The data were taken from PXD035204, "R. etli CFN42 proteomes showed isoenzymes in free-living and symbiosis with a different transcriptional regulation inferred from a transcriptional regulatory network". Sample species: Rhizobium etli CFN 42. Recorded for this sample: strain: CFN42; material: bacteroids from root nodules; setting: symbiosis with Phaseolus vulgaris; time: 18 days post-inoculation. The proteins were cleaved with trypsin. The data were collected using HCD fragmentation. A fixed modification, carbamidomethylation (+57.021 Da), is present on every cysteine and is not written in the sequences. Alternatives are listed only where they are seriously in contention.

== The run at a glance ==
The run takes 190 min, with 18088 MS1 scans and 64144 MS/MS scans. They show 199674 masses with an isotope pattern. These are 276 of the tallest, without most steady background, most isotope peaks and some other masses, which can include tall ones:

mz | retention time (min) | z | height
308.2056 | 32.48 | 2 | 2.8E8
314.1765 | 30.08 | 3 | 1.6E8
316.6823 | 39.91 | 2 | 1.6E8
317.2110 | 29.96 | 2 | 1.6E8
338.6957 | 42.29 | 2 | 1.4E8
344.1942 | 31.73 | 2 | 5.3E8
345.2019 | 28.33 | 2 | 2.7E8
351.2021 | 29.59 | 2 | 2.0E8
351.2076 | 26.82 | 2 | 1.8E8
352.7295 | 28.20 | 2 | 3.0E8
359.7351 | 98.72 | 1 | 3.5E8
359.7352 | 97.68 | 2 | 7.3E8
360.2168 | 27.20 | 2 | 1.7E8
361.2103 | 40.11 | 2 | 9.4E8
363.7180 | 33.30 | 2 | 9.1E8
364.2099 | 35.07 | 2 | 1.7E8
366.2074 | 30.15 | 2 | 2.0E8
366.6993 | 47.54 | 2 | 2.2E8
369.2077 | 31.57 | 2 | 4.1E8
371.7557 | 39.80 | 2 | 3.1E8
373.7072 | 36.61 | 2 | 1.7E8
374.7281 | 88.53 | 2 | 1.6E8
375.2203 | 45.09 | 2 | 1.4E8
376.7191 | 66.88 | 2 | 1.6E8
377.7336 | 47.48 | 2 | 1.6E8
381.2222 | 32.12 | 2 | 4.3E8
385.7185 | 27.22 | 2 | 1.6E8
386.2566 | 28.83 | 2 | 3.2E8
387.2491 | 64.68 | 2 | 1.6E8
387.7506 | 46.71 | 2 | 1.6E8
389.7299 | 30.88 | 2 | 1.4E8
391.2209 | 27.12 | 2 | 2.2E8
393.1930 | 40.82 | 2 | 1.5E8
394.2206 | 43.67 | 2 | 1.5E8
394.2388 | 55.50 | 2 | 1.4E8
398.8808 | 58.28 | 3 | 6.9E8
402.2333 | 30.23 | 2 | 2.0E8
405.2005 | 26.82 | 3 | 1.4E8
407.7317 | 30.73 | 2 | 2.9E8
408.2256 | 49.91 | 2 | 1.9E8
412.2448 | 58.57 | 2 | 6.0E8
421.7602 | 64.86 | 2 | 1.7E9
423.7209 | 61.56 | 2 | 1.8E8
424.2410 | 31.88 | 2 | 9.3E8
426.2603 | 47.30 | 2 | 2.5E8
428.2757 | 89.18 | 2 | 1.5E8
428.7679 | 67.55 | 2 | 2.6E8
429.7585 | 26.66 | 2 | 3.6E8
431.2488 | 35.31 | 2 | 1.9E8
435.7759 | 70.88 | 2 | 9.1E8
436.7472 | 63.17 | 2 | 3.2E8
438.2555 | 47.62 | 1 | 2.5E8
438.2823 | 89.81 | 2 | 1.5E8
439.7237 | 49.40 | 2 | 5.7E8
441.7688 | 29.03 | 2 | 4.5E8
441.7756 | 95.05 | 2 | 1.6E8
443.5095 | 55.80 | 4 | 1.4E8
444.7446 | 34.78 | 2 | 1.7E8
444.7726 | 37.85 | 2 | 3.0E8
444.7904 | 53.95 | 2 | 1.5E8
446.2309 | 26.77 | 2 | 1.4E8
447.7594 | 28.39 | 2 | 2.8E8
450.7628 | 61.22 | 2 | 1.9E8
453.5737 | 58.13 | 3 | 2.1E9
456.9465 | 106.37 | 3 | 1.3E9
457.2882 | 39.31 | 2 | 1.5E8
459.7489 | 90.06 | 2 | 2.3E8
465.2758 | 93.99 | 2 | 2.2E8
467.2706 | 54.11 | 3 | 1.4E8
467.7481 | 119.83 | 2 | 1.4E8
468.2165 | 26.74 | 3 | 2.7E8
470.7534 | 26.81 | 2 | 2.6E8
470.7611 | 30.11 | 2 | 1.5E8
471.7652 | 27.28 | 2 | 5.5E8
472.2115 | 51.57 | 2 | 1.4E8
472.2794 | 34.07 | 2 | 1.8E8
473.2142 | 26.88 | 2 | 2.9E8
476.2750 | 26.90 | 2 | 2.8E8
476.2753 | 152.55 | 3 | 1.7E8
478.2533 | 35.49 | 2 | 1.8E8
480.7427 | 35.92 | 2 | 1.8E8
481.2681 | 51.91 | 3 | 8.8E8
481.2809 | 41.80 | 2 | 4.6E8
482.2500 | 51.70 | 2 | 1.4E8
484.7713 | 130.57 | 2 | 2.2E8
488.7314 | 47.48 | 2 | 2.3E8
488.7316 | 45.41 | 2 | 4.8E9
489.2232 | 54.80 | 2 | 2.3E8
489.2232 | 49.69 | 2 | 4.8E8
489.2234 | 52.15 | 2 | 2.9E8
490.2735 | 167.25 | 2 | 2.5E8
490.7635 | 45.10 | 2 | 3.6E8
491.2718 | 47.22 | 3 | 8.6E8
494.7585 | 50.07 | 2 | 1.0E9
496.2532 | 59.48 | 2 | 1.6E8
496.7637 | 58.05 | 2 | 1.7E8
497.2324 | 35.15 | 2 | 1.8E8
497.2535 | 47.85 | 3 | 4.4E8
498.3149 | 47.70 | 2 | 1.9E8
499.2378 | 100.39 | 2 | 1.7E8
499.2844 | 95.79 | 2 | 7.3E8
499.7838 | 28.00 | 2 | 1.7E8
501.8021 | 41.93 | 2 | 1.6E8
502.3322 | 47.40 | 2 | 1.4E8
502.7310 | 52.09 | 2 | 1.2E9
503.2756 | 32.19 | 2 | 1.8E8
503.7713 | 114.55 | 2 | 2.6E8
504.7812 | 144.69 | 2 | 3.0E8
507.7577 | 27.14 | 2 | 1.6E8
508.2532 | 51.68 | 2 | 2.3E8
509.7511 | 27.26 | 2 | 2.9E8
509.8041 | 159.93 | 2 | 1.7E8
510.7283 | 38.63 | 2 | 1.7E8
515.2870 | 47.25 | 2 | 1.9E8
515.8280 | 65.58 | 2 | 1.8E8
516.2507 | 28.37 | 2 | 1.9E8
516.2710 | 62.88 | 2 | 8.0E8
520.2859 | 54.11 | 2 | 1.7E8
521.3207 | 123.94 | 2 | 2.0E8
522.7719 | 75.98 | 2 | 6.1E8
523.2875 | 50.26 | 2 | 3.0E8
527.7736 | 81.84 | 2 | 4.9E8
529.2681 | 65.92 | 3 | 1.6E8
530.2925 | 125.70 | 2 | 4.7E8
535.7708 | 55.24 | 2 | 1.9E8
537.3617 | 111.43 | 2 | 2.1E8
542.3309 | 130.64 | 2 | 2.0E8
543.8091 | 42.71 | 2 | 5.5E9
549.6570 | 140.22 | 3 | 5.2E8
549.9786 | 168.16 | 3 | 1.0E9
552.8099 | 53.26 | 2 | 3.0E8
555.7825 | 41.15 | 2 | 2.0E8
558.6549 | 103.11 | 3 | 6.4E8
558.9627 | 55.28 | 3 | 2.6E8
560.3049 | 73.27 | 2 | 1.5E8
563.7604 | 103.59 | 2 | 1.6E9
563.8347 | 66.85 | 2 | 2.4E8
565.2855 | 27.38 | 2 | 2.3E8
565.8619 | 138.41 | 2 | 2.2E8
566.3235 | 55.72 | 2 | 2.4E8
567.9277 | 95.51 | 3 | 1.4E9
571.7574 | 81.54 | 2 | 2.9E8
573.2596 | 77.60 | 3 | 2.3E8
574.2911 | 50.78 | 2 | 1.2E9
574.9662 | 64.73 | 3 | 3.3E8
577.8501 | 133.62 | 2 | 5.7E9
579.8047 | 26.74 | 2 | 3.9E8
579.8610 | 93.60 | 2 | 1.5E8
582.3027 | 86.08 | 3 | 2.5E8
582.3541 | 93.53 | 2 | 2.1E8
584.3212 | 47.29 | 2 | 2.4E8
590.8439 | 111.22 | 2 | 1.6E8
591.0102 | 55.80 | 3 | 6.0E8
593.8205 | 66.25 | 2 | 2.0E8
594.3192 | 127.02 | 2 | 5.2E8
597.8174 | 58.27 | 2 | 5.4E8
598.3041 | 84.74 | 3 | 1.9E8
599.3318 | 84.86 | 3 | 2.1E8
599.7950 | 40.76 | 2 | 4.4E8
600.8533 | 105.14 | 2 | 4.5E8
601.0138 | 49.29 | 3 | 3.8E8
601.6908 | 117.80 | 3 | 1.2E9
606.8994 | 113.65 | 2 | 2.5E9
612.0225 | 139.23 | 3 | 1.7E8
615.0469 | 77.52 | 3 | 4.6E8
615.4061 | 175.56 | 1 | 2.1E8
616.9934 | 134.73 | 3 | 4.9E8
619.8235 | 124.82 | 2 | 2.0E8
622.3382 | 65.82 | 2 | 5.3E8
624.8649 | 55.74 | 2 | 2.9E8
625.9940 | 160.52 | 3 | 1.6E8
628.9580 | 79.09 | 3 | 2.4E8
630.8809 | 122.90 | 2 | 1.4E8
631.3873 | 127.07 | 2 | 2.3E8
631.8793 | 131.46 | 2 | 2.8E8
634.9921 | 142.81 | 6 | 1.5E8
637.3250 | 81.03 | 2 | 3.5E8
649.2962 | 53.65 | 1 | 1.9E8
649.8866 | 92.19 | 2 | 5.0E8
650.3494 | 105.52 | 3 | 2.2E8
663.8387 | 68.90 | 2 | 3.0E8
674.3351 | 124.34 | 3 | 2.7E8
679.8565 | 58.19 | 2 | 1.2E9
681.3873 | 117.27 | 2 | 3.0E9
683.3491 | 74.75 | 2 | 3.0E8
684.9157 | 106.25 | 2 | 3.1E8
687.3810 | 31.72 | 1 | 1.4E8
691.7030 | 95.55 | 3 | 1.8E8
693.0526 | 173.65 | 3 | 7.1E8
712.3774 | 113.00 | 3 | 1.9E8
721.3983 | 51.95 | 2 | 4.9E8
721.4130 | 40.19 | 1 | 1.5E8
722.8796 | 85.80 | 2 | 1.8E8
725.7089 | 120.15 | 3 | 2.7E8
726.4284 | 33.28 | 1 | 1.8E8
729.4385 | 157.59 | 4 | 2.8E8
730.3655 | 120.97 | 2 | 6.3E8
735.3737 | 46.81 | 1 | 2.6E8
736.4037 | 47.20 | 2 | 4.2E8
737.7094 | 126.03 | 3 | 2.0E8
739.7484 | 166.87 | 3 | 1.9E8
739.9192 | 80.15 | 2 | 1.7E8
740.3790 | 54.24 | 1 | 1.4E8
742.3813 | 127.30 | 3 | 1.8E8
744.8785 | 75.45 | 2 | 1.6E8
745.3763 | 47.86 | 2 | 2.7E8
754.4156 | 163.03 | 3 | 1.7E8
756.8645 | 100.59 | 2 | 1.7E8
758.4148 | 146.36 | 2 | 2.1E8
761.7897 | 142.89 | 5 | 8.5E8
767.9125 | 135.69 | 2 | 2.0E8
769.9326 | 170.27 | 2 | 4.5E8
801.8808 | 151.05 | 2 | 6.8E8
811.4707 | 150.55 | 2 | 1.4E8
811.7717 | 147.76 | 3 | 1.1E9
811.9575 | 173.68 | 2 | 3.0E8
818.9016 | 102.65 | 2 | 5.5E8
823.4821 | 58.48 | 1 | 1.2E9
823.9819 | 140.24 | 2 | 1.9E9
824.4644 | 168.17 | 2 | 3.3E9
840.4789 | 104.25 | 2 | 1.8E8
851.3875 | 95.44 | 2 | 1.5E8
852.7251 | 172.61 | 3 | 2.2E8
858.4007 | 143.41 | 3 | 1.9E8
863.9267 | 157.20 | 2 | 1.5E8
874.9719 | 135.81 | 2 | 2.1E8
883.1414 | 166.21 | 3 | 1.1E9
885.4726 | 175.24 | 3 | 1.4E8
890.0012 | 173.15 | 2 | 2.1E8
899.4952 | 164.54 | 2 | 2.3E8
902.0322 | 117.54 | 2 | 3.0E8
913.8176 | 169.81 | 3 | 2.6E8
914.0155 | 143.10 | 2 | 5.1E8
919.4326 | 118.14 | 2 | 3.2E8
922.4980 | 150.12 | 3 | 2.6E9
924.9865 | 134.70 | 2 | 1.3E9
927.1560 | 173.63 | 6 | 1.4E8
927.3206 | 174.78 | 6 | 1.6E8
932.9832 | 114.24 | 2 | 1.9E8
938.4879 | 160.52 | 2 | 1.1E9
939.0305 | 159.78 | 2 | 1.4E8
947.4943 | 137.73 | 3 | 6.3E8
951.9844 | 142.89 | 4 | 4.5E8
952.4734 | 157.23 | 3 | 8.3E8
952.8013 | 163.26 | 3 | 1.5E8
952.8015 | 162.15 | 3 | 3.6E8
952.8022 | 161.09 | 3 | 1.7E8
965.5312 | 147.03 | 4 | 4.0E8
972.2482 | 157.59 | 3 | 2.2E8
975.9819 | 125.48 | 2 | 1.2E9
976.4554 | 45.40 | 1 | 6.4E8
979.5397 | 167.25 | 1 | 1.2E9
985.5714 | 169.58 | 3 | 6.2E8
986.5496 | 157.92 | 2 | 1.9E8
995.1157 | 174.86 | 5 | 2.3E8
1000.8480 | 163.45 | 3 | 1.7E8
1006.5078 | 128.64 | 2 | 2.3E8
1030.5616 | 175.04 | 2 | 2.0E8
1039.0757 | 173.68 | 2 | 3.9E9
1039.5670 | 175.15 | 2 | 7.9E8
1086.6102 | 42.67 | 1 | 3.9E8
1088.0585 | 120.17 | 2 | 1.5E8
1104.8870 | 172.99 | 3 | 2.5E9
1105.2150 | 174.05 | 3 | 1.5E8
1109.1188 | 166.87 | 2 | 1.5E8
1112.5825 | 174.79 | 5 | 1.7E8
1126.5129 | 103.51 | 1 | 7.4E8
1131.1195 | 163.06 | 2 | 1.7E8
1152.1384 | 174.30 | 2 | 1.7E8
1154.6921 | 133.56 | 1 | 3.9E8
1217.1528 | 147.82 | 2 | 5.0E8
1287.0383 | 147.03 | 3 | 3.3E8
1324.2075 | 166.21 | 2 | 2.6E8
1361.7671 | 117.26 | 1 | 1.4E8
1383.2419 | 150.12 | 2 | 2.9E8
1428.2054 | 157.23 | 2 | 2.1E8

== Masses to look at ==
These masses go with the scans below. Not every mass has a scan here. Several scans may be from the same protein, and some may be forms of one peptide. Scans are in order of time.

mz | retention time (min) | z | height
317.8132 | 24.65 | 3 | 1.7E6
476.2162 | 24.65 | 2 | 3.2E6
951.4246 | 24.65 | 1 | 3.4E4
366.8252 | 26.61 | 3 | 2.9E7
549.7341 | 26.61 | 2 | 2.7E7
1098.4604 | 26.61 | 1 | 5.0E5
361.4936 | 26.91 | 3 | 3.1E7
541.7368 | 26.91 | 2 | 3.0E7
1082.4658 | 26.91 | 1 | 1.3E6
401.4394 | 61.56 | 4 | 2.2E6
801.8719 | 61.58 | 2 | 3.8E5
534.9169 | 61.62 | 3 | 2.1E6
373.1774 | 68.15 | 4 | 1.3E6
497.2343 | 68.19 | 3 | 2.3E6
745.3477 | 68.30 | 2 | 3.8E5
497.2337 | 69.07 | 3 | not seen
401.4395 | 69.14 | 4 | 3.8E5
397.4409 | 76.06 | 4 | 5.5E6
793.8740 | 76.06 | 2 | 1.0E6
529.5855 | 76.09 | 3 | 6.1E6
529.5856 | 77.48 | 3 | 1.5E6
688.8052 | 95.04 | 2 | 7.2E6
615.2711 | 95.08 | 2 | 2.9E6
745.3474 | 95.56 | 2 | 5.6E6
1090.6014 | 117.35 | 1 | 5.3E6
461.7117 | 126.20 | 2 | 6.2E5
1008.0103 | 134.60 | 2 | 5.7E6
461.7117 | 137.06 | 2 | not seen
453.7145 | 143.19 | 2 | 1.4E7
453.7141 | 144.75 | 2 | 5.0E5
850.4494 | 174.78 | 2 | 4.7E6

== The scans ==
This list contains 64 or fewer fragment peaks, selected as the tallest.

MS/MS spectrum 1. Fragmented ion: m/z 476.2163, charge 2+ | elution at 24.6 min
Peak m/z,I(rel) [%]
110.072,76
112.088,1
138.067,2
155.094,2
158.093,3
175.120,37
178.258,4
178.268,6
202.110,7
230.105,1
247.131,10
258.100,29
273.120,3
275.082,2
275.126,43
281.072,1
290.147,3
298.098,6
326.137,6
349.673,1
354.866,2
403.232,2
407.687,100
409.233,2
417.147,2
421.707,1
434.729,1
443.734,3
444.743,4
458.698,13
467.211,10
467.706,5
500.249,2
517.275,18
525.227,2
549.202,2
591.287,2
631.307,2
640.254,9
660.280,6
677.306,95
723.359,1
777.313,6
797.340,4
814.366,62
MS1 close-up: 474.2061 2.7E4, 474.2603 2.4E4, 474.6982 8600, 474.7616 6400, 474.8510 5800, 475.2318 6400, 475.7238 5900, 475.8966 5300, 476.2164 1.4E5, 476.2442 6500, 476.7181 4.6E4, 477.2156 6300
Best candidate: HHCNIDR
How sure: very strong
Assigned peaks: 175.120 y1 | 290.147 y2 | 403.232 y3 | 517.275 y4 | 677.306 y5 | 814.366 y6 | 407.687 y6++ | 275.126 b2 | 549.202 b4 | 777.313 b6 | 158.093 y1-NH3 | 273.120 y2-NH3 | 500.249 y4-NH3 | 660.280 y5-NH3 | 797.340 y6-NH3 | 417.147 b3-H2O | 247.131 a2 | 467.211 parent-H2O++ | 467.706 parent-NH3++ | 275.082 int CN | 298.098 int HC | 525.227 int HCNI | 110.072 imm. H | 112.088 imm. R-NH3

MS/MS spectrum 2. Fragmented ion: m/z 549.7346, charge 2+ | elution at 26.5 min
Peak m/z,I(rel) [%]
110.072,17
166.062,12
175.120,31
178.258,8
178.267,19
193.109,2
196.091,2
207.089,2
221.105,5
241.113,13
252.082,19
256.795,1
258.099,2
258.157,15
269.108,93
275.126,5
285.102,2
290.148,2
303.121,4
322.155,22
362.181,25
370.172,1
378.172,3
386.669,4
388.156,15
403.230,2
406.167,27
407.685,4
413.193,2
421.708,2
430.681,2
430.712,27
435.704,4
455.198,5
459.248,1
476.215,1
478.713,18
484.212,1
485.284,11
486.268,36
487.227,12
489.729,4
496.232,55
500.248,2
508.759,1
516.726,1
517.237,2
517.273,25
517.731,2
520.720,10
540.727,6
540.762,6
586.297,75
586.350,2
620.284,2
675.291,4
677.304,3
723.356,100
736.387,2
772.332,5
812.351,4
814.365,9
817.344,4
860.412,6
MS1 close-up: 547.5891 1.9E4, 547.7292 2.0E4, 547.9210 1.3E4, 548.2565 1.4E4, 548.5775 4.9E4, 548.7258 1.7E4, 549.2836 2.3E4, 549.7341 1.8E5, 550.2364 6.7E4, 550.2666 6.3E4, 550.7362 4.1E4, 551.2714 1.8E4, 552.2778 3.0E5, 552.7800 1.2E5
Against scan 1, this peptide measures about 147.04 Da heavier. The peaks in common include scan 1's y1, y2, y3, y4, y5, y6 and y6++.
Best candidate: M(+15.99)HHCNIDR
How sure: strong
Assigned peaks: 175.120 y1 | 290.148 y2 | 403.230 y3 | 517.273 y4 | 677.304 y5 | 814.365 y6 | 407.685 y6++ | 476.215 y7++ | 285.102 b2 | 500.248 y4-NH3 | 221.105 b2-CH4SO | 517.731 parent-CH4SO++ | 540.727 parent-H2O++ | 110.072 imm. H

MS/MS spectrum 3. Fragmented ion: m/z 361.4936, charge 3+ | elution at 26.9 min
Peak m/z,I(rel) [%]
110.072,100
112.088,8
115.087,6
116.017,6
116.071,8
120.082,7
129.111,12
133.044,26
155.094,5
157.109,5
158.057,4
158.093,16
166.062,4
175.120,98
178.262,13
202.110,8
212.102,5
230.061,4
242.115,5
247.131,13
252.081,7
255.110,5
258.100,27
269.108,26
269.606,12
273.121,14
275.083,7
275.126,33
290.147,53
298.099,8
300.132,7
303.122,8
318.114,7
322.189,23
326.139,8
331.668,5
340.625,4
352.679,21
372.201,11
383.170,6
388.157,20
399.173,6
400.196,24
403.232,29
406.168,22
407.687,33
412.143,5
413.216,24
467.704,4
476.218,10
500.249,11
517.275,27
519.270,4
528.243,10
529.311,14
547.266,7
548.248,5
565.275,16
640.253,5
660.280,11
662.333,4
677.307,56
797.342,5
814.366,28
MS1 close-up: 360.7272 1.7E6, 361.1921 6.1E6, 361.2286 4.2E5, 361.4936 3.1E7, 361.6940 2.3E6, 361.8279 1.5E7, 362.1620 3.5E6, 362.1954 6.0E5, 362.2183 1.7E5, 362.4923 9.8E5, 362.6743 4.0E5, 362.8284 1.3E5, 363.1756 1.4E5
Compared with scan 2, the neutral mass is about 16.00 Da lighter. Shared peaks include that scan's y1, y2, y3, y4, y5, y6, y6++ and y7++. Moved by the same mass: scan 2's b2 to 269.108.
Best candidate: MHHCNIDR
How sure: very strong
Assigned peaks: 175.120 y1 | 290.147 y2 | 403.232 y3 | 517.275 y4 | 677.307 y5 | 814.366 y6 | 407.687 y6++ | 476.218 y7++ | 269.108 b2 | 406.168 b3 | 340.625 b5++ | 157.109 y1-H2O | 158.093 y1-NH3 | 273.121 y2-NH3 | 500.249 y4-NH3 | 660.280 y5-NH3 | 797.342 y6-NH3 | 399.173 y6-NH3++ | 467.704 y7-NH3++ | 388.157 b3-H2O | 247.131 int HH-CO | 275.083 int CN | 275.126 int HH | 298.099 int HC | 412.143 int HCN | 110.072 imm. H | 112.088 imm. R-NH3 | 133.044 imm. C(cam)

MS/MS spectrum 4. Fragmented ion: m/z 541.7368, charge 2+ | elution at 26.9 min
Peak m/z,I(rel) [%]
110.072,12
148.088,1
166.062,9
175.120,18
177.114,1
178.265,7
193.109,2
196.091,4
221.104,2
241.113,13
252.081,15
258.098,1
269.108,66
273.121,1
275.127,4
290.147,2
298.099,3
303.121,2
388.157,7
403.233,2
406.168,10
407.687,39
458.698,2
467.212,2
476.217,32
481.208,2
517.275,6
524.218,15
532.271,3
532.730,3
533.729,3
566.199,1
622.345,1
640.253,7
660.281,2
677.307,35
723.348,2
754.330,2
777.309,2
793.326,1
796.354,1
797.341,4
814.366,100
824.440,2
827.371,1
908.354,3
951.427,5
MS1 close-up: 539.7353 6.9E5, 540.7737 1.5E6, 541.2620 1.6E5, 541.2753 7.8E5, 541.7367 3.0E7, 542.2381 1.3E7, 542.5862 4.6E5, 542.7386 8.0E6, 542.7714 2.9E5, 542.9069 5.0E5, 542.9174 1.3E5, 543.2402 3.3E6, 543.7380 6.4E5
The same neutral mass as scan 3, at another charge and at about the same time. Shared peaks include that scan's y1, y2, y3, y4, y5, y6, y6++ and y7++.
Best candidate: MHHCNIDR
How sure: very strong
Assigned peaks: 175.120 y1 | 290.147 y2 | 403.233 y3 | 517.275 y4 | 677.307 y5 | 814.366 y6 | 407.687 y6++ | 951.427 y7 | 476.217 y7++ | 269.108 b2 | 406.168 b3 | 566.199 b4 | 793.326 b6 | 908.354 b7 | 273.121 y2-NH3 | 660.281 y5-NH3 | 796.354 y6-H2O | 797.341 y6-NH3 | 467.212 y7-H2O++ | 388.157 b3-H2O | 241.113 a2 | 532.730 parent-H2O++ | 275.127 int HH | 298.099 int HC | 110.072 imm. H

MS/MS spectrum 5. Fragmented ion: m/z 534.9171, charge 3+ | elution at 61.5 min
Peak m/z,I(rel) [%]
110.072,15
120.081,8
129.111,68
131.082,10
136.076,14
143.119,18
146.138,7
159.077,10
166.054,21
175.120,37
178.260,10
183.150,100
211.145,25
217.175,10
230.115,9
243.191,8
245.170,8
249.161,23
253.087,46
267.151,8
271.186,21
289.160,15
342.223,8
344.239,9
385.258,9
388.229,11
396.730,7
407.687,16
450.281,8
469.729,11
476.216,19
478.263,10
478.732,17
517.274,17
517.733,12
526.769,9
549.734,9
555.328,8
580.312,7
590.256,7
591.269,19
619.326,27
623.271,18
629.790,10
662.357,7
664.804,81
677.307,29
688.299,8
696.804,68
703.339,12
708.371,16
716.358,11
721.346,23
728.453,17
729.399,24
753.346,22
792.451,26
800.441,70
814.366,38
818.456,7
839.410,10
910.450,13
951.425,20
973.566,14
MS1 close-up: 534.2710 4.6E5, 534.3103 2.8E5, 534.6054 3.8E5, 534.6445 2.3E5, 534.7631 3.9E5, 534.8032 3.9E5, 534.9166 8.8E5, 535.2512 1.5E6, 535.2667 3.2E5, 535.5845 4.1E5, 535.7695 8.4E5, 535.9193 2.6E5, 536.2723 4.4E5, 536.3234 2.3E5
Compared with scan 2, the neutral mass is about 504.27 Da heavier. Shared peaks include scan 2's y1, y4, y5, y6, y6++ and y7++.
Best candidate: PIFFM(+15.99)HHCNIDR
How sure: very strong
Assigned peaks: 175.120 y1 | 517.274 y4 | 677.307 y5 | 814.366 y6 | 407.687 y6++ | 951.425 y7 | 476.216 y7++ | 549.734 y8++ | 623.271 y9++ | 696.804 y10++ | 753.346 y11++ | 211.145 b2 | 517.733 y8-CH4SO++ | 591.269 y9-CH4SO++ | 664.804 y10-CH4SO++ | 721.346 y11-CH4SO++ | 183.150 a2 | 110.072 imm. H | 120.081 imm. F

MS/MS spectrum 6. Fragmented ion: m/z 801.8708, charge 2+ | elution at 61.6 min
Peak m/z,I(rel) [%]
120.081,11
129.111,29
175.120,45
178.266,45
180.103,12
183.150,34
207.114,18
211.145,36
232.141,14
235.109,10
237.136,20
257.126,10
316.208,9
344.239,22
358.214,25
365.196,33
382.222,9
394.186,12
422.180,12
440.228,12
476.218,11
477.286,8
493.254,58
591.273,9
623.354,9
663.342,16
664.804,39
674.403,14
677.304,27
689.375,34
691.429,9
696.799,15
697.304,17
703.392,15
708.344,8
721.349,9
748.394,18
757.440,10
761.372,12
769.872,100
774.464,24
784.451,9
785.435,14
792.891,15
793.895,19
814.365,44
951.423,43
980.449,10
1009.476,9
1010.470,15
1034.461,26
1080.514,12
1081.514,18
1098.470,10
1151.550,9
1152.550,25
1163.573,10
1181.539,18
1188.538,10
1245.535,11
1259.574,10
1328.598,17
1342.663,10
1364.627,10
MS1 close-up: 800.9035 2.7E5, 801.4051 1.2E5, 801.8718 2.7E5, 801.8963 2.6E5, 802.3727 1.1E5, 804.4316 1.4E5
Same neutral mass as scan 5, at another charge and at about the same time. Shared peaks include that scan's b2, y1, y5, y6, y7, y7++ and y10++.
Best candidate: PIFFM(+15.99)HHCNIDR
How sure: very strong
Assigned peaks: 175.120 y1 | 677.304 y5 | 814.365 y6 | 951.423 y7 | 476.218 y7++ | 1098.470 y8 | 1245.535 y9 | 696.799 y10++ | 211.145 b2 | 358.214 b3 | 1034.461 y8-CH4SO | 1181.539 y9-CH4SO | 1328.598 y10-CH4SO | 664.804 y10-CH4SO++ | 1364.627 b11-CH4SO | 183.150 a2 | 769.872 parent-CH4SO++ | 120.081 imm. F | 697.304 y10++ iso1

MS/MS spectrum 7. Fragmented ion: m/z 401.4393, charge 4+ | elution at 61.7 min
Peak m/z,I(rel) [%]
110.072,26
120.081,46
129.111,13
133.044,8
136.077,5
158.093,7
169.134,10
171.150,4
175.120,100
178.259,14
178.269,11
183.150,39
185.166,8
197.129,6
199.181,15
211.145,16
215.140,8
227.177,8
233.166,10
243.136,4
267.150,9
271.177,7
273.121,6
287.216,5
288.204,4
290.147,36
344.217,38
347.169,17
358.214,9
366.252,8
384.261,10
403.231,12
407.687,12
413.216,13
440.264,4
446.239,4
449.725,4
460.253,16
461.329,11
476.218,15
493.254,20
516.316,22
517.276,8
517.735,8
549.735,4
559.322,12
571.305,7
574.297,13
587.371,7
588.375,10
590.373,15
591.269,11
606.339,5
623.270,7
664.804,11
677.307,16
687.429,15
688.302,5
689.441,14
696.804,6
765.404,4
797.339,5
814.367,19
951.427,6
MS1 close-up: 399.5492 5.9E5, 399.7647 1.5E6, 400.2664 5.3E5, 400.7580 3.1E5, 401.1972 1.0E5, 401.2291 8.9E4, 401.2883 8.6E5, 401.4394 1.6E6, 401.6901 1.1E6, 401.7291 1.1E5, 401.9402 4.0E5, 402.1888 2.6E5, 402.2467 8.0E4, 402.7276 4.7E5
The same neutral mass as scan 6, in a different charge state and at about the same time. The peaks in common include scan 6's b2, b3, y1, y5, y6, y7, y7++ and y10++.
Best candidate: PIFFM(+15.99)HHCNIDR
How sure: very strong
Assigned peaks: 175.120 y1 | 290.147 y2 | 403.231 y3 | 517.276 y4 | 677.307 y5 | 814.367 y6 | 407.687 y6++ | 951.427 y7 | 476.218 y7++ | 549.735 y8++ | 623.270 y9++ | 696.804 y10++ | 211.145 b2 | 358.214 b3 | 158.093 y1-NH3 | 273.121 y2-NH3 | 797.339 y6-NH3 | 517.735 y8-CH4SO++ | 591.269 y9-CH4SO++ | 664.804 y10-CH4SO++ | 183.150 a2 | 110.072 imm. H | 120.081 imm. F | 133.044 imm. C(cam)

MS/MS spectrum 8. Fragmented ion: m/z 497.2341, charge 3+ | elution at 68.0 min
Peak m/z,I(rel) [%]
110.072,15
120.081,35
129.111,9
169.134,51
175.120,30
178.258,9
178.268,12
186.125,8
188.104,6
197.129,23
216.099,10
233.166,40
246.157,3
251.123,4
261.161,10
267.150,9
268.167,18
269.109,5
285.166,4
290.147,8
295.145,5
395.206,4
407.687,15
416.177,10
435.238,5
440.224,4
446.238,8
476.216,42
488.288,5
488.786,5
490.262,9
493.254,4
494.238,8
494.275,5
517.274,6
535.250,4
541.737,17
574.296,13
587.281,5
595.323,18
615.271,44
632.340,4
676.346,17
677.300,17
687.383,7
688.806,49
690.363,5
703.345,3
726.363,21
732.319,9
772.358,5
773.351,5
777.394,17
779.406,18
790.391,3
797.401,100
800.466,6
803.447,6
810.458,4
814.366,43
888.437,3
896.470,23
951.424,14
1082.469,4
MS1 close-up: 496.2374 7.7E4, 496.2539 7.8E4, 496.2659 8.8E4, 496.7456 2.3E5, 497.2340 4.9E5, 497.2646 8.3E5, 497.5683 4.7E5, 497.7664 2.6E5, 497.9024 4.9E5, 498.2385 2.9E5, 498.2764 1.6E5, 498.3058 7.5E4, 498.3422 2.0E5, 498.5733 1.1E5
Against scan 4, the neutral mass is about 407.22 Da heavier. Recurring here: scan 4's y1, y2, y4, y5, y6, y6++, y7 and y7++.
Best candidate: IFFMHHCNIDR
How sure: very strong
Assigned peaks: 175.120 y1 | 290.147 y2 | 517.274 y4 | 677.300 y5 | 814.366 y6 | 407.687 y6++ | 951.424 y7 | 476.216 y7++ | 1082.469 y8 | 541.737 y8++ | 615.271 y9++ | 688.806 y10++ | 261.161 b2 | 233.166 a2 | 267.150 int FF-CO | 269.109 int MH | 295.145 int FF | 416.177 int FMH | 110.072 imm. H | 120.081 imm. F

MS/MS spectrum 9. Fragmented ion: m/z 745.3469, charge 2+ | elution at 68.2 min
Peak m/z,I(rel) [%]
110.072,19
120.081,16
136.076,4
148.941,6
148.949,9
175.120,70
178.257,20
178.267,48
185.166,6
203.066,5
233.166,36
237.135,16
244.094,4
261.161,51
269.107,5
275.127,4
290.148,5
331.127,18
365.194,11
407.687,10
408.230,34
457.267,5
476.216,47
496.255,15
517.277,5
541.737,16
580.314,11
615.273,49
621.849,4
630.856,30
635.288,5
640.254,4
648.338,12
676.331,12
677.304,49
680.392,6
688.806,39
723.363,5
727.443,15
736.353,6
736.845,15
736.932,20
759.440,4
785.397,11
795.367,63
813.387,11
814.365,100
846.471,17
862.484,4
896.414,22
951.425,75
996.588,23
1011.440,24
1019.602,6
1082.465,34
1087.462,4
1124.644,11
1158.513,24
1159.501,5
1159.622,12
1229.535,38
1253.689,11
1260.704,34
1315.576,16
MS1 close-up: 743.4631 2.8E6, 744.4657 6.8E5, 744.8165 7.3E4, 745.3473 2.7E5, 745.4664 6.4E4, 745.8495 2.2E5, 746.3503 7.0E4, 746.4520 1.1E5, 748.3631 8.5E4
Same neutral mass as scan 8, in a different charge state and at about the same time. The peaks in common include that scan's y6, y6++, y7, y7++, y8, y8++, y9++ and y10++.
Best candidate: IFFMHHCNIDR
How sure: very strong
Assigned peaks: 175.120 y1 | 290.148 y2 | 517.277 y4 | 677.304 y5 | 814.365 y6 | 407.687 y6++ | 951.425 y7 | 476.216 y7++ | 1082.465 y8 | 541.737 y8++ | 1229.535 y9 | 615.273 y9++ | 688.806 y10++ | 261.161 b2 | 408.230 b3 | 676.331 b5 | 813.387 b6 | 1087.462 b8 | 1315.576 b10 | 233.166 a2 | 648.338 a5 | 785.397 a6 | 269.107 int MH | 275.127 int HH | 110.072 imm. H | 120.081 imm. F

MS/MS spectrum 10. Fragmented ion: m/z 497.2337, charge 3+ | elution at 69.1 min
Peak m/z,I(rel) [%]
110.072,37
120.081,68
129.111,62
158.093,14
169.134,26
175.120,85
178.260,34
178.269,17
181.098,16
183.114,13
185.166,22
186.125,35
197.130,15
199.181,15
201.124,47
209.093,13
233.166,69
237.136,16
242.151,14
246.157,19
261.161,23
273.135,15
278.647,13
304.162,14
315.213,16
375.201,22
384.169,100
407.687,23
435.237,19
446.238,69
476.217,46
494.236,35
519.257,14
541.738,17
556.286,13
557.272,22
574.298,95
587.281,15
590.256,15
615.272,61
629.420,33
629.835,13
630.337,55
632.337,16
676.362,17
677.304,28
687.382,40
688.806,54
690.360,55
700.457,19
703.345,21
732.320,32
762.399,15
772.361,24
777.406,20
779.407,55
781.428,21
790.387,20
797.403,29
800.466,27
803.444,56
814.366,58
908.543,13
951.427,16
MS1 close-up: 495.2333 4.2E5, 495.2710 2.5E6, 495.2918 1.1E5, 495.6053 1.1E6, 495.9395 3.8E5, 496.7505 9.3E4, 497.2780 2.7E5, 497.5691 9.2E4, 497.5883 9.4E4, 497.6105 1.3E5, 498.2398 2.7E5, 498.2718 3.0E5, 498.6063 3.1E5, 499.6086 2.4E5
Same neutral mass as scan 9, at another charge. The peaks in common include that scan's y5, y6, y6++, y7, y7++, y8++, y9++ and y10++.
Best candidate: IFFMHHCNIDR
How sure: very strong
Assigned peaks: 175.120 y1 | 677.304 y5 | 814.366 y6 | 407.687 y6++ | 951.427 y7 | 476.217 y7++ | 541.738 y8++ | 615.272 y9++ | 688.806 y10++ | 261.161 b2 | 158.093 y1-NH3 | 233.166 a2 | 110.072 imm. H | 120.081 imm. F

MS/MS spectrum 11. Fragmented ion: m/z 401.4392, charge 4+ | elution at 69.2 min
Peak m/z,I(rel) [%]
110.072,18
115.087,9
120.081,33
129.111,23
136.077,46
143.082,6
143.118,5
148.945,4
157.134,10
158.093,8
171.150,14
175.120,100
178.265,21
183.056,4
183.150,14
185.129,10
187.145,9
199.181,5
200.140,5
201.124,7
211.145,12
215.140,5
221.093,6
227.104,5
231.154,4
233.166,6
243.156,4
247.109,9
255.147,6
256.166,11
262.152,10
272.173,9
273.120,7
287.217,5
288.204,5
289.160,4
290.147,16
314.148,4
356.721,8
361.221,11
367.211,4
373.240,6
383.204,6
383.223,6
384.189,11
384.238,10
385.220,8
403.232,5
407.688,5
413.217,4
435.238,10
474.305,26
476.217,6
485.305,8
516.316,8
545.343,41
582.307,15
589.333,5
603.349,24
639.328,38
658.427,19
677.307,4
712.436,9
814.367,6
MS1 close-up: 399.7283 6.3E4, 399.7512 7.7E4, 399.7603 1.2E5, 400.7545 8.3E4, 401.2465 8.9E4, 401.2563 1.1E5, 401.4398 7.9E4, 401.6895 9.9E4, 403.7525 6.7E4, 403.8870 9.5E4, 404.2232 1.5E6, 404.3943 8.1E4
Same precursor as scan 7, but 8 min later. The peaks in common include that scan's b2, y1, y2, y3, y5, y6, y6++ and y7++.
Best candidate: PIFFM(+15.99)HHCNIDR
How sure: very strong
Assigned peaks: 175.120 y1 | 290.147 y2 | 403.232 y3 | 677.307 y5 | 814.367 y6 | 407.688 y6++ | 476.217 y7++ | 211.145 b2 | 158.093 y1-NH3 | 273.120 y2-NH3 | 385.220 y3-H2O | 183.150 a2 | 110.072 imm. H | 120.081 imm. F

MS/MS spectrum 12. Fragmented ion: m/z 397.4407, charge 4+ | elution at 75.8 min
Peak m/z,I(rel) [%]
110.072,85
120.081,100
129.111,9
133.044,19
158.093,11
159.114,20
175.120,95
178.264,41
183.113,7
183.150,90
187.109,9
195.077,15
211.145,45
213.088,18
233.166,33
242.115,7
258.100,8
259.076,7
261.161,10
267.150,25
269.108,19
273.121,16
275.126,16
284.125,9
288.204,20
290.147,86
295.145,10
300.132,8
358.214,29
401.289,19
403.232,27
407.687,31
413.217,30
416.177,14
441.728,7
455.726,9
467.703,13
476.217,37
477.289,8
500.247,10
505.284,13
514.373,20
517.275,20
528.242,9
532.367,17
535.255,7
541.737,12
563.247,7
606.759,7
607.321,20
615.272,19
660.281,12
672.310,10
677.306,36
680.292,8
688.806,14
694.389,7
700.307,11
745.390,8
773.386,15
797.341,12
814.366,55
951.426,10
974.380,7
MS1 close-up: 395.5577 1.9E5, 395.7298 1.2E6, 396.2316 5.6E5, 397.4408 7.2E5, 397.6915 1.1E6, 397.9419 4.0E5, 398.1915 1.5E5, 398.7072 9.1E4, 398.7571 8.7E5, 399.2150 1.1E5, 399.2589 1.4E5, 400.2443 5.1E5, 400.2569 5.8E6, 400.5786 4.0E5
Relative to scan 6, the neutral mass is about 15.99 Da lighter. The peaks in common include scan 6's b2, b3, y1, y5, y6, y7 and y7++. Shifted by that mass, divided by the ion's charge: that scan's y10++ to 688.806.
Best candidate: PIFFMHHCNIDR
How sure: very strong
Assigned peaks: 175.120 y1 | 290.147 y2 | 403.232 y3 | 517.275 y4 | 677.306 y5 | 814.366 y6 | 407.687 y6++ | 951.426 y7 | 476.217 y7++ | 541.737 y8++ | 615.272 y9++ | 688.806 y10++ | 211.145 b2 | 358.214 b3 | 505.284 b4 | 773.386 b6 | 455.726 b7++ | 158.093 y1-NH3 | 273.121 y2-NH3 | 500.247 y4-NH3 | 660.281 y5-NH3 | 797.341 y6-NH3 | 467.703 y7-NH3++ | 606.759 y9-NH3++ | 680.292 y10-NH3++ | 183.150 a2 | 477.289 a4 | 745.390 a6 | 233.166 int IF-CO | 261.161 int IF | 267.150 int FF-CO | 269.108 int MH | 275.126 int HH | 295.145 int FF | 416.177 int FMH | 563.247 int FFMH | 110.072 imm. H | 120.081 imm. F | 133.044 imm. C(cam)

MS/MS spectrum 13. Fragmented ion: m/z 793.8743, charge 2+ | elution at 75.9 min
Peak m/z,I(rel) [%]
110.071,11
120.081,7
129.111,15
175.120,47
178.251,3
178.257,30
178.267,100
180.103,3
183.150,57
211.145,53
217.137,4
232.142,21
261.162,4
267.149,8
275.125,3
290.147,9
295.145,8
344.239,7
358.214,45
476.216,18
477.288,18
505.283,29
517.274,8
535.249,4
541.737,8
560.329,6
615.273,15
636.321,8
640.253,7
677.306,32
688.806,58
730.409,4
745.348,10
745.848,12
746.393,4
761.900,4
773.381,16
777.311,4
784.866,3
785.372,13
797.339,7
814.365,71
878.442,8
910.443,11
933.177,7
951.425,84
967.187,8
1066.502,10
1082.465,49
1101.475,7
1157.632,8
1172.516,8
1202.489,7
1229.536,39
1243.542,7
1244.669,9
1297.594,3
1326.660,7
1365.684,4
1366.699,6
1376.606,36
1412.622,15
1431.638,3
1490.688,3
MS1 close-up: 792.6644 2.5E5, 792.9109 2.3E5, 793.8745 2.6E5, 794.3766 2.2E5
The same neutral mass as scan 12, at another charge and at about the same time. Recurring here: scan 12's y4, y5, y6, y7, y7++, y8++, y9++ and y10++.
Best candidate: PIFFMHHCNIDR
How sure: very strong
Assigned peaks: 175.120 y1 | 290.147 y2 | 517.274 y4 | 677.306 y5 | 814.365 y6 | 951.425 y7 | 476.216 y7++ | 1082.465 y8 | 541.737 y8++ | 1229.536 y9 | 615.273 y9++ | 1376.606 y10 | 688.806 y10++ | 745.348 y11++ | 211.145 b2 | 358.214 b3 | 505.283 b4 | 636.321 b5 | 773.381 b6 | 910.443 b7 | 1297.594 b10 | 1412.622 b11 | 797.339 y6-NH3 | 183.150 a2 | 477.288 a4 | 784.866 parent-H2O++ | 261.162 int IF | 267.149 int FF-CO | 275.125 int HH | 295.145 int FF | 110.071 imm. H | 120.081 imm. F | 745.848 y11++ iso1

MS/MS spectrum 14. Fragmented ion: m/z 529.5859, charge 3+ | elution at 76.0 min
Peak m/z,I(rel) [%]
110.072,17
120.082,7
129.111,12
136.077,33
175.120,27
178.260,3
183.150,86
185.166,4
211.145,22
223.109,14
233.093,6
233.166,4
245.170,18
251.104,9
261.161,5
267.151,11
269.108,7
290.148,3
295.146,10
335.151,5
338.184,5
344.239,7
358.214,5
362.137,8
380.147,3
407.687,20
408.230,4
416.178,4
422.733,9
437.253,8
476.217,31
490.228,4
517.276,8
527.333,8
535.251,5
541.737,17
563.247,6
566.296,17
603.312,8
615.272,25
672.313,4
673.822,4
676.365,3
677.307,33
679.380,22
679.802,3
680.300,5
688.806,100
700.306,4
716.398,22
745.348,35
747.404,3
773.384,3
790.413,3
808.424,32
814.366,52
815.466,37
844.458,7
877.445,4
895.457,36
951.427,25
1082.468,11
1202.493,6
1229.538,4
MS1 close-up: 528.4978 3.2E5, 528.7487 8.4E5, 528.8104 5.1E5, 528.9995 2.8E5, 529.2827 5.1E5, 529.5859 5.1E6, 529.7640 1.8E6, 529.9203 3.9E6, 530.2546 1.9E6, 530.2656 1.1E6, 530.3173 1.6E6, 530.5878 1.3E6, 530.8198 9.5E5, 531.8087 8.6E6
The same neutral mass as scan 13, at another charge and at about the same time. Shared peaks include scan 13's y7, y7++, y8, y8++, y9, y9++, y10++ and y11++.
Best candidate: PIFFMHHCNIDR
How sure: very strong
Assigned peaks: 175.120 y1 | 290.148 y2 | 517.276 y4 | 677.307 y5 | 814.366 y6 | 407.687 y6++ | 951.427 y7 | 476.217 y7++ | 1082.468 y8 | 541.737 y8++ | 1229.538 y9 | 615.272 y9++ | 688.806 y10++ | 745.348 y11++ | 211.145 b2 | 358.214 b3 | 773.384 b6 | 679.802 y10-H2O++ | 680.300 y10-NH3++ | 183.150 a2 | 233.166 int IF-CO | 261.161 int IF | 267.151 int FF-CO | 269.108 int MH | 295.146 int FF | 408.230 int IFF | 416.178 int FMH | 563.247 int FFMH | 110.072 imm. H | 120.082 imm. F

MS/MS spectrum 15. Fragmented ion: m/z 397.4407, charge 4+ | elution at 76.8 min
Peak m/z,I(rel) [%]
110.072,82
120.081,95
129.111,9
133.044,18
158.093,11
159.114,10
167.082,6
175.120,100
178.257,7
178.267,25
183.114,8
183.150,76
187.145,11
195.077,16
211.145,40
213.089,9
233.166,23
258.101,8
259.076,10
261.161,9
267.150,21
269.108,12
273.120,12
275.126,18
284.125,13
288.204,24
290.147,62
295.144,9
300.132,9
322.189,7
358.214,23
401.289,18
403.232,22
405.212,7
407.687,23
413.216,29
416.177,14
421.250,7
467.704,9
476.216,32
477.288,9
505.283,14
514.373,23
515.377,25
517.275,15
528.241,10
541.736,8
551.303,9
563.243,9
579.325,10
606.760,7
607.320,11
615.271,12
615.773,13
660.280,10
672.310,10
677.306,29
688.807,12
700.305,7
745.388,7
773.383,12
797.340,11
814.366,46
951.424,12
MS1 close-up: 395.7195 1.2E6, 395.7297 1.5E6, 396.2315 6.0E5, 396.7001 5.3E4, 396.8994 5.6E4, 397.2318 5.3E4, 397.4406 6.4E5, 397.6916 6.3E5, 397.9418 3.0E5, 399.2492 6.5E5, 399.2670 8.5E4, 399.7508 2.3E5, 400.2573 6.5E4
Same precursor as scan 12. Recurring here: that scan's y5, y6, y6++, y7, y7++, y8++, y9++ and y10++.
Best candidate: PIFFMHHCNIDR
How sure: very strong
Assigned peaks: 175.120 y1 | 290.147 y2 | 403.232 y3 | 517.275 y4 | 677.306 y5 | 814.366 y6 | 407.687 y6++ | 951.424 y7 | 476.216 y7++ | 541.736 y8++ | 615.271 y9++ | 688.807 y10++ | 211.145 b2 | 358.214 b3 | 505.283 b4 | 773.383 b6 | 158.093 y1-NH3 | 273.120 y2-NH3 | 660.280 y5-NH3 | 797.340 y6-NH3 | 467.704 y7-NH3++ | 606.760 y9-NH3++ | 183.150 a2 | 477.288 a4 | 745.388 a6 | 233.166 int IF-CO | 261.161 int IF | 267.150 int FF-CO | 269.108 int MH | 275.126 int HH | 295.144 int FF | 416.177 int FMH | 563.243 int FFMH | 110.072 imm. H | 120.081 imm. F | 133.044 imm. C(cam) | 615.773 y9++ iso1

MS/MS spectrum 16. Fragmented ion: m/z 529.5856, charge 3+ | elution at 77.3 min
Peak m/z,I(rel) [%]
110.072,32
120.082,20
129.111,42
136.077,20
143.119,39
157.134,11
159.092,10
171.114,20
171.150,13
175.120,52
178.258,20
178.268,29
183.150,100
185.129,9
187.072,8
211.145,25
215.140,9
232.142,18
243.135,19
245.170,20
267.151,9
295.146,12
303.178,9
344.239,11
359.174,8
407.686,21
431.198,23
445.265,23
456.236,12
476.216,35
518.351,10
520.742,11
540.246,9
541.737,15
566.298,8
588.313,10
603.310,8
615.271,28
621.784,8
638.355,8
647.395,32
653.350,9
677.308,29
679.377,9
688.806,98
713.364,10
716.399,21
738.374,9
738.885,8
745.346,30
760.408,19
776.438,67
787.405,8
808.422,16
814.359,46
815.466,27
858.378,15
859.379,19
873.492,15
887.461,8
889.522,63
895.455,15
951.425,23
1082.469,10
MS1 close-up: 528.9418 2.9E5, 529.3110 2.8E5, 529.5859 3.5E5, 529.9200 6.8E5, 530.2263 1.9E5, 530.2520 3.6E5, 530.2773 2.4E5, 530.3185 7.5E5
The same precursor as scan 14. Recurring here: that scan's y6++, y7, y7++, y8, y8++, y9++, y10++ and y11++.
Best candidate: PIFFMHHCNIDR
How sure: very strong
Assigned peaks: 175.120 y1 | 677.308 y5 | 814.359 y6 | 407.686 y6++ | 951.425 y7 | 476.216 y7++ | 1082.469 y8 | 541.737 y8++ | 615.271 y9++ | 688.806 y10++ | 745.346 y11++ | 211.145 b2 | 183.150 a2 | 267.151 int FF-CO | 295.146 int FF | 110.072 imm. H | 120.082 imm. F

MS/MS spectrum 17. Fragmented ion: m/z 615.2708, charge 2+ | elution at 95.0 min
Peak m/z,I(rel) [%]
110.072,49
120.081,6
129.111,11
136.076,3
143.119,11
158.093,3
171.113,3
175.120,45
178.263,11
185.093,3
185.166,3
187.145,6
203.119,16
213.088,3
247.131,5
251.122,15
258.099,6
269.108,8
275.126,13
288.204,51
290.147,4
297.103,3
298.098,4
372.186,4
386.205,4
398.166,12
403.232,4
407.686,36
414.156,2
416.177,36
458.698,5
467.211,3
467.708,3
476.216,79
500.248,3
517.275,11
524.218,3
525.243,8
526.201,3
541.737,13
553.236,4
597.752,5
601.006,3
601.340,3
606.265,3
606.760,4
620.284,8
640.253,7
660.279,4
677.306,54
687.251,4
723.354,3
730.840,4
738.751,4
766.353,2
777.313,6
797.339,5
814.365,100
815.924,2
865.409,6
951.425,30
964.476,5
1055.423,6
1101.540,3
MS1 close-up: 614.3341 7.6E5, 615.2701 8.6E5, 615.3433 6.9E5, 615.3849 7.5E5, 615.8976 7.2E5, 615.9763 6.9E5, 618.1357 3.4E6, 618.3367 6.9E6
Against scan 4, this peptide measures about 147.07 Da heavier. The peaks in common include that scan's y2, y3, y4, y5, y6, y6++, y7 and y7++. Moved by the same mass: scan 4's b2 to 416.177 (b3 here), b3 to 553.236 (b4 here), b7 to 1055.423 (b8 here).
Best candidate: FMHHCNIDR
How sure: very strong
Assigned peaks: 175.120 y1 | 290.147 y2 | 403.232 y3 | 517.275 y4 | 677.306 y5 | 814.365 y6 | 407.686 y6++ | 951.425 y7 | 476.216 y7++ | 541.737 y8++ | 416.177 b3 | 553.236 b4 | 414.156 b6++ | 1055.423 b8 | 158.093 y1-NH3 | 386.205 y3-NH3 | 500.248 y4-NH3 | 660.279 y5-NH3 | 797.339 y6-NH3 | 467.211 y7-H2O++ | 467.708 y7-NH3++ | 398.166 b3-H2O | 251.122 a2 | 525.243 a4 | 606.265 parent-H2O++ | 606.760 parent-NH3++ | 247.131 int HH-CO | 269.108 int MH | 275.126 int HH | 298.098 int HC | 110.072 imm. H | 120.081 imm. F

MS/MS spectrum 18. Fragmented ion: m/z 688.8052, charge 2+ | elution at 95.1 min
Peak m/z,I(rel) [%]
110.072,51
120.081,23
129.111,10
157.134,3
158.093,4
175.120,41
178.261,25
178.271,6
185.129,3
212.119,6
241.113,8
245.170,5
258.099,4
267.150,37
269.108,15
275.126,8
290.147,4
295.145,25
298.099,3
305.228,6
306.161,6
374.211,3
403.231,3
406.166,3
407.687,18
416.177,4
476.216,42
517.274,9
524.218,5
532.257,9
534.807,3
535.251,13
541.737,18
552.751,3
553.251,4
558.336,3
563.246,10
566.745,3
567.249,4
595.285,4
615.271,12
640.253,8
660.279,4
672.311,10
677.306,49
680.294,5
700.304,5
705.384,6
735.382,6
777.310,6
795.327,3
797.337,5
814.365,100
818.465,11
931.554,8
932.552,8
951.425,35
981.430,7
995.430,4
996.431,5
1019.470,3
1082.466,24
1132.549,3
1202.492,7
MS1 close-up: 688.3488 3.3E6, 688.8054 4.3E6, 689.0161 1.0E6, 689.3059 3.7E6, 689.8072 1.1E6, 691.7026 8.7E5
Relative to scan 9, this peptide measures about 113.08 Da lighter. The peaks in common include scan 9's y5, y6, y6++, y7, y7++, y8, y8++ and y9++. Moved by the same mass: scan 9's b3 to 295.145 (b2 here), b5 to 563.246 (b4 here), b6 to 700.304 (b5 here), b10 to 1202.492 (b9 here).
Best candidate: FFMHHCNIDR
How sure: very strong
Assigned peaks: 175.120 y1 | 290.147 y2 | 403.231 y3 | 517.274 y4 | 677.306 y5 | 814.365 y6 | 407.687 y6++ | 951.425 y7 | 476.216 y7++ | 1082.466 y8 | 541.737 y8++ | 615.271 y9++ | 295.145 b2 | 563.246 b4 | 700.304 b5 | 1202.492 b9 | 158.093 y1-NH3 | 660.279 y5-NH3 | 797.337 y6-NH3 | 267.150 a2 | 535.251 a4 | 672.311 a5 | 680.294 parent-NH3++ | 241.113 int MH-CO | 269.108 int MH | 275.126 int HH | 298.099 int HC | 406.166 int MHH | 416.177 int FMH | 110.072 imm. H | 120.081 imm. F

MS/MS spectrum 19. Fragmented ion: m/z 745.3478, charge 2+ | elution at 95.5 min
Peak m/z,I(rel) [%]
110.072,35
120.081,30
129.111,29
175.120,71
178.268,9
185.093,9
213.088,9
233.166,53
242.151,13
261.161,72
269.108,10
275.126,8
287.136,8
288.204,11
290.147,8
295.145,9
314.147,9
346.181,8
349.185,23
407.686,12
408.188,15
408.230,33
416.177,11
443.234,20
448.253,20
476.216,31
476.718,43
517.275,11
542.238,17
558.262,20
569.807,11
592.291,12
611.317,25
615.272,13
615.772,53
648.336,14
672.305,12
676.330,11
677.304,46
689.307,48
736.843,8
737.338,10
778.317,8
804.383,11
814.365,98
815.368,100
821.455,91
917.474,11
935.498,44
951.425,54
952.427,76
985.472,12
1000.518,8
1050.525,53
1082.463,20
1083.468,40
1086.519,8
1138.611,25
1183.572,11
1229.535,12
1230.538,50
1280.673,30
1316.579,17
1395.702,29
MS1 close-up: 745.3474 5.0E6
The same neutral mass as scan 8, in a different charge state, but 28 min later. The peaks in common include scan 8's y4, y5, y6, y6++, y7, y7++, y8 and y9++.
Best candidate: IFFMHHCNIDR
How sure: very strong
Assigned peaks: 175.120 y1 | 290.147 y2 | 517.275 y4 | 677.304 y5 | 814.365 y6 | 407.686 y6++ | 951.425 y7 | 476.216 y7++ | 1082.463 y8 | 1229.535 y9 | 615.272 y9++ | 261.161 b2 | 408.230 b3 | 676.330 b5 | 233.166 a2 | 648.336 a5 | 416.177 int FMH | 110.072 imm. H | 120.081 imm. F | 815.368 y6 iso1

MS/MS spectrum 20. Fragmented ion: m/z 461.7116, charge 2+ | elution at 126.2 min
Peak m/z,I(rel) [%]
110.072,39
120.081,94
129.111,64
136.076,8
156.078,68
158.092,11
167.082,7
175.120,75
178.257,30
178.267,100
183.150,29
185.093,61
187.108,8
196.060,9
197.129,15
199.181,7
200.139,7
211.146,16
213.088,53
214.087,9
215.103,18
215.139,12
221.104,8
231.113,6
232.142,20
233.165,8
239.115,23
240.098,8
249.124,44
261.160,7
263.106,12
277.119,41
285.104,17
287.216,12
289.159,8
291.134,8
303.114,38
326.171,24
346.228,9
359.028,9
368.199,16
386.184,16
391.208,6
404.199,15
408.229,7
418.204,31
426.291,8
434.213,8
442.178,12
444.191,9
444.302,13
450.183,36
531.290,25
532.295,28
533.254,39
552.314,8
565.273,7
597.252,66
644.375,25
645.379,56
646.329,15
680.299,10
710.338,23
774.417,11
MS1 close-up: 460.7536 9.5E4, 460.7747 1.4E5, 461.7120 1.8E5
Best candidate: DPIFFM(+15.99)H
How sure: very strong
Assigned peaks: 156.078 y1 | 303.114 y2 | 450.183 y3 | 597.252 y4 | 710.338 y5 | 404.199 y6++ | 213.088 b2 | 326.171 b3 | 239.115 y2-CH4SO | 285.104 y2-H2O | 386.184 y3-CH4SO | 533.254 y4-CH4SO | 185.093 a2 | 408.229 int IFF | 110.072 imm. H | 120.081 imm. F

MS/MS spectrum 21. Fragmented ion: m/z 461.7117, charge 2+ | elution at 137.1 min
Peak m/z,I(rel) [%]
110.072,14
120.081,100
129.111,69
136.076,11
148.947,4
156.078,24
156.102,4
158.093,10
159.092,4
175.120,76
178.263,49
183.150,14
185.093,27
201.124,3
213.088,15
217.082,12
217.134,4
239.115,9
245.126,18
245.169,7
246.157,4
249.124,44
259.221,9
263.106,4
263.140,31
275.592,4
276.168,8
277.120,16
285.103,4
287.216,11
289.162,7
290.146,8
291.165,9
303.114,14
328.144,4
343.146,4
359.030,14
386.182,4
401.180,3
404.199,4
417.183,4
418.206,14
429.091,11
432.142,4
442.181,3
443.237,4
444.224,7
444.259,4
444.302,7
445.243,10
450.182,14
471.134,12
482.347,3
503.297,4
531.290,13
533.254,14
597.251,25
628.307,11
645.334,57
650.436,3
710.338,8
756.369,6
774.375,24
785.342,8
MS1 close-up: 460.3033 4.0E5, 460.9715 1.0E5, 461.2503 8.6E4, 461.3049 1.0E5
The same precursor as scan 20, but 11 min later. Recurring here: scan 20's b2, y1, y2, y3, y4, y5 and y6++.
Best candidate: DPIFFM(+15.99)H
How sure: strong
Assigned peaks: 156.078 y1 | 303.114 y2 | 450.182 y3 | 597.251 y4 | 710.338 y5 | 404.199 y6++ | 213.088 b2 | 239.115 y2-CH4SO | 285.103 y2-H2O | 386.182 y3-CH4SO | 533.254 y4-CH4SO | 185.093 a2 | 442.181 int FFM(+15.99) | 110.072 imm. H | 120.081 imm. F

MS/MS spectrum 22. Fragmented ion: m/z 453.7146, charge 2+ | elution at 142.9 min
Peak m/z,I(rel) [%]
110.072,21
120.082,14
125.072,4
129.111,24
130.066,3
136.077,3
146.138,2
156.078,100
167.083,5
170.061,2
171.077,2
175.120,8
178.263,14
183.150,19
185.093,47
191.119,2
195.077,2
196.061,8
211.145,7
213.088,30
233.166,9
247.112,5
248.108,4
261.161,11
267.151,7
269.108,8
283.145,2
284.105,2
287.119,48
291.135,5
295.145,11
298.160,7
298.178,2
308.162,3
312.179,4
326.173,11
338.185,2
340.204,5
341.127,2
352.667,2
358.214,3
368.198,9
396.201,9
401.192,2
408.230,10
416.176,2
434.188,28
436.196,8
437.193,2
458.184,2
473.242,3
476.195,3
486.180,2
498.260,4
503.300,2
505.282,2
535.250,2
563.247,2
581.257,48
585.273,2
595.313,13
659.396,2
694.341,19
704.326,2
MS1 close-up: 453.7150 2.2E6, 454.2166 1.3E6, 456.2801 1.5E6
Compared with scan 20, this peptide measures about 15.99 Da lighter. The peaks in common include that scan's b2, b3 and y1. Shifted by that mass, divided by the ion's charge: that scan's y2 to 287.119, y3 to 434.188, y4 to 581.257, y5 to 694.341, y6++ to 396.201.
Best candidate: DPIFFMH
How sure: very strong
Assigned peaks: 156.078 y1 | 287.119 y2 | 434.188 y3 | 581.257 y4 | 291.135 y4++ | 694.341 y5 | 396.201 y6++ | 213.088 b2 | 326.173 b3 | 473.242 b4 | 269.108 y2-H2O | 416.176 y3-H2O | 563.247 y4-H2O | 195.077 b2-H2O | 308.162 b3-H2O | 185.093 a2 | 298.178 a3 | 183.150 int PI-CO | 211.145 int PI | 233.166 int IF-CO | 261.161 int IF | 267.151 int FF-CO | 295.145 int FF | 358.214 int PIF | 408.230 int IFF | 505.282 int PIFF | 110.072 imm. H | 120.082 imm. F

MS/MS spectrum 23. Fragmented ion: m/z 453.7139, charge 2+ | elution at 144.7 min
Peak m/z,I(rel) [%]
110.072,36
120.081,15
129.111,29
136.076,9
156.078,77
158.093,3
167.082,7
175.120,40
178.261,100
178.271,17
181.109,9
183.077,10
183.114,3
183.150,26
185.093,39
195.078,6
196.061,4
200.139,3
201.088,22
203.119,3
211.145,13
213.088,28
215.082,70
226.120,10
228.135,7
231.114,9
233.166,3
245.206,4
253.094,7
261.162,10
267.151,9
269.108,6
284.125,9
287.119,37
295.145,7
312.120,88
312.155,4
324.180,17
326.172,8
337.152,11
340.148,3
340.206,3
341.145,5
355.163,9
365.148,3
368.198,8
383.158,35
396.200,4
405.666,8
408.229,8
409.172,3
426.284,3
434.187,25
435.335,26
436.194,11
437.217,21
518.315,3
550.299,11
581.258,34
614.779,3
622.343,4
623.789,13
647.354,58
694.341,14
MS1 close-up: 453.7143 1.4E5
Same precursor as scan 22, but 2 min later. Recurring here: that scan's b2, b3, y1, y2, y3, y4, y5 and y6++.
Best candidate: DPIFFMH
How sure: very strong
Assigned peaks: 156.078 y1 | 287.119 y2 | 434.187 y3 | 581.258 y4 | 694.341 y5 | 396.200 y6++ | 213.088 b2 | 326.172 b3 | 269.108 y2-H2O | 195.078 b2-H2O | 185.093 a2 | 408.229 int IFF | 110.072 imm. H | 120.081 imm. F

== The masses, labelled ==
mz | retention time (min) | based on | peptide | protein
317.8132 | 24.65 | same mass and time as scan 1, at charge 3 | HHCNIDR | Monophenol monooxygenase protein (Q8KIL0)
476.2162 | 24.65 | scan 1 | HHCNIDR | Monophenol monooxygenase protein (Q8KIL0)
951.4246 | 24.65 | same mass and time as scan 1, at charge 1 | HHCNIDR | Monophenol monooxygenase protein (Q8KIL0)
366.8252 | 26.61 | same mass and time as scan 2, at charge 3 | M(+15.99)HHCNIDR | Monophenol monooxygenase protein (Q8KIL0)
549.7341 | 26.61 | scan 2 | M(+15.99)HHCNIDR | Monophenol monooxygenase protein (Q8KIL0)
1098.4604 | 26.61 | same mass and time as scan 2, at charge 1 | M(+15.99)HHCNIDR | Monophenol monooxygenase protein (Q8KIL0)
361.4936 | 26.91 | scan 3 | MHHCNIDR | Monophenol monooxygenase protein (Q8KIL0)
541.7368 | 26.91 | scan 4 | MHHCNIDR | Monophenol monooxygenase protein (Q8KIL0)
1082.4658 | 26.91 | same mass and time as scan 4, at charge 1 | MHHCNIDR | Monophenol monooxygenase protein (Q8KIL0)
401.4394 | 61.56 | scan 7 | PIFFM(+15.99)HHCNIDR | Monophenol monooxygenase protein (Q8KIL0)
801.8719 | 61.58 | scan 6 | PIFFM(+15.99)HHCNIDR | Monophenol monooxygenase protein (Q8KIL0)
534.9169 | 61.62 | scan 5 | PIFFM(+15.99)HHCNIDR | Monophenol monooxygenase protein (Q8KIL0)
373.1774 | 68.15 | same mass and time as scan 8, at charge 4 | IFFMHHCNIDR | Monophenol monooxygenase protein (Q8KIL0)
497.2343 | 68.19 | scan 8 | IFFMHHCNIDR | Monophenol monooxygenase protein (Q8KIL0)
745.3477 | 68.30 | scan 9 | IFFMHHCNIDR | Monophenol monooxygenase protein (Q8KIL0)
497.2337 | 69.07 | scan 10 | IFFMHHCNIDR | Monophenol monooxygenase protein (Q8KIL0)
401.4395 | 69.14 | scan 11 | PIFFM(+15.99)HHCNIDR | Monophenol monooxygenase protein (Q8KIL0)
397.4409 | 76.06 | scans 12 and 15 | PIFFMHHCNIDR | Monophenol monooxygenase protein (Q8KIL0)
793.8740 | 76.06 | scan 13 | PIFFMHHCNIDR | Monophenol monooxygenase protein (Q8KIL0)
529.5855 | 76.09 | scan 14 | PIFFMHHCNIDR | Monophenol monooxygenase protein (Q8KIL0)
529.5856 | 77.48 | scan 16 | PIFFMHHCNIDR | Monophenol monooxygenase protein (Q8KIL0)
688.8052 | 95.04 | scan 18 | FFMHHCNIDR | Monophenol monooxygenase protein (Q8KIL0)
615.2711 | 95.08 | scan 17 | FMHHCNIDR | Monophenol monooxygenase protein (Q8KIL0)
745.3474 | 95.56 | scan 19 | IFFMHHCNIDR | Monophenol monooxygenase protein (Q8KIL0)
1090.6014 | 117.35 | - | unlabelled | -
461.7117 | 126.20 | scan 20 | DPIFFM(+15.99)H | Monophenol monooxygenase protein (Q8KIL0)
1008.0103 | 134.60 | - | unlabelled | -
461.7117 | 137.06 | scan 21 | DPIFFM(+15.99)H | Monophenol monooxygenase protein (Q8KIL0)
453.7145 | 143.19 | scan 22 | DPIFFMH | Monophenol monooxygenase protein (Q8KIL0)
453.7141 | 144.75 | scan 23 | DPIFFMH | Monophenol monooxygenase protein (Q8KIL0)
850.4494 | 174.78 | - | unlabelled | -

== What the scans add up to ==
- Scans 1, 2, 3, 4, 5, 6, 7, 8, 9, 10, 11, 12, 13, 14, 15, 16, 17, 18, 19, 20, 21, 22 and 23: 7 peptides of Monophenol monooxygenase protein (RHE_PD00076, Q8KIL0). These scans cover residues 341-353 of its 609 residues.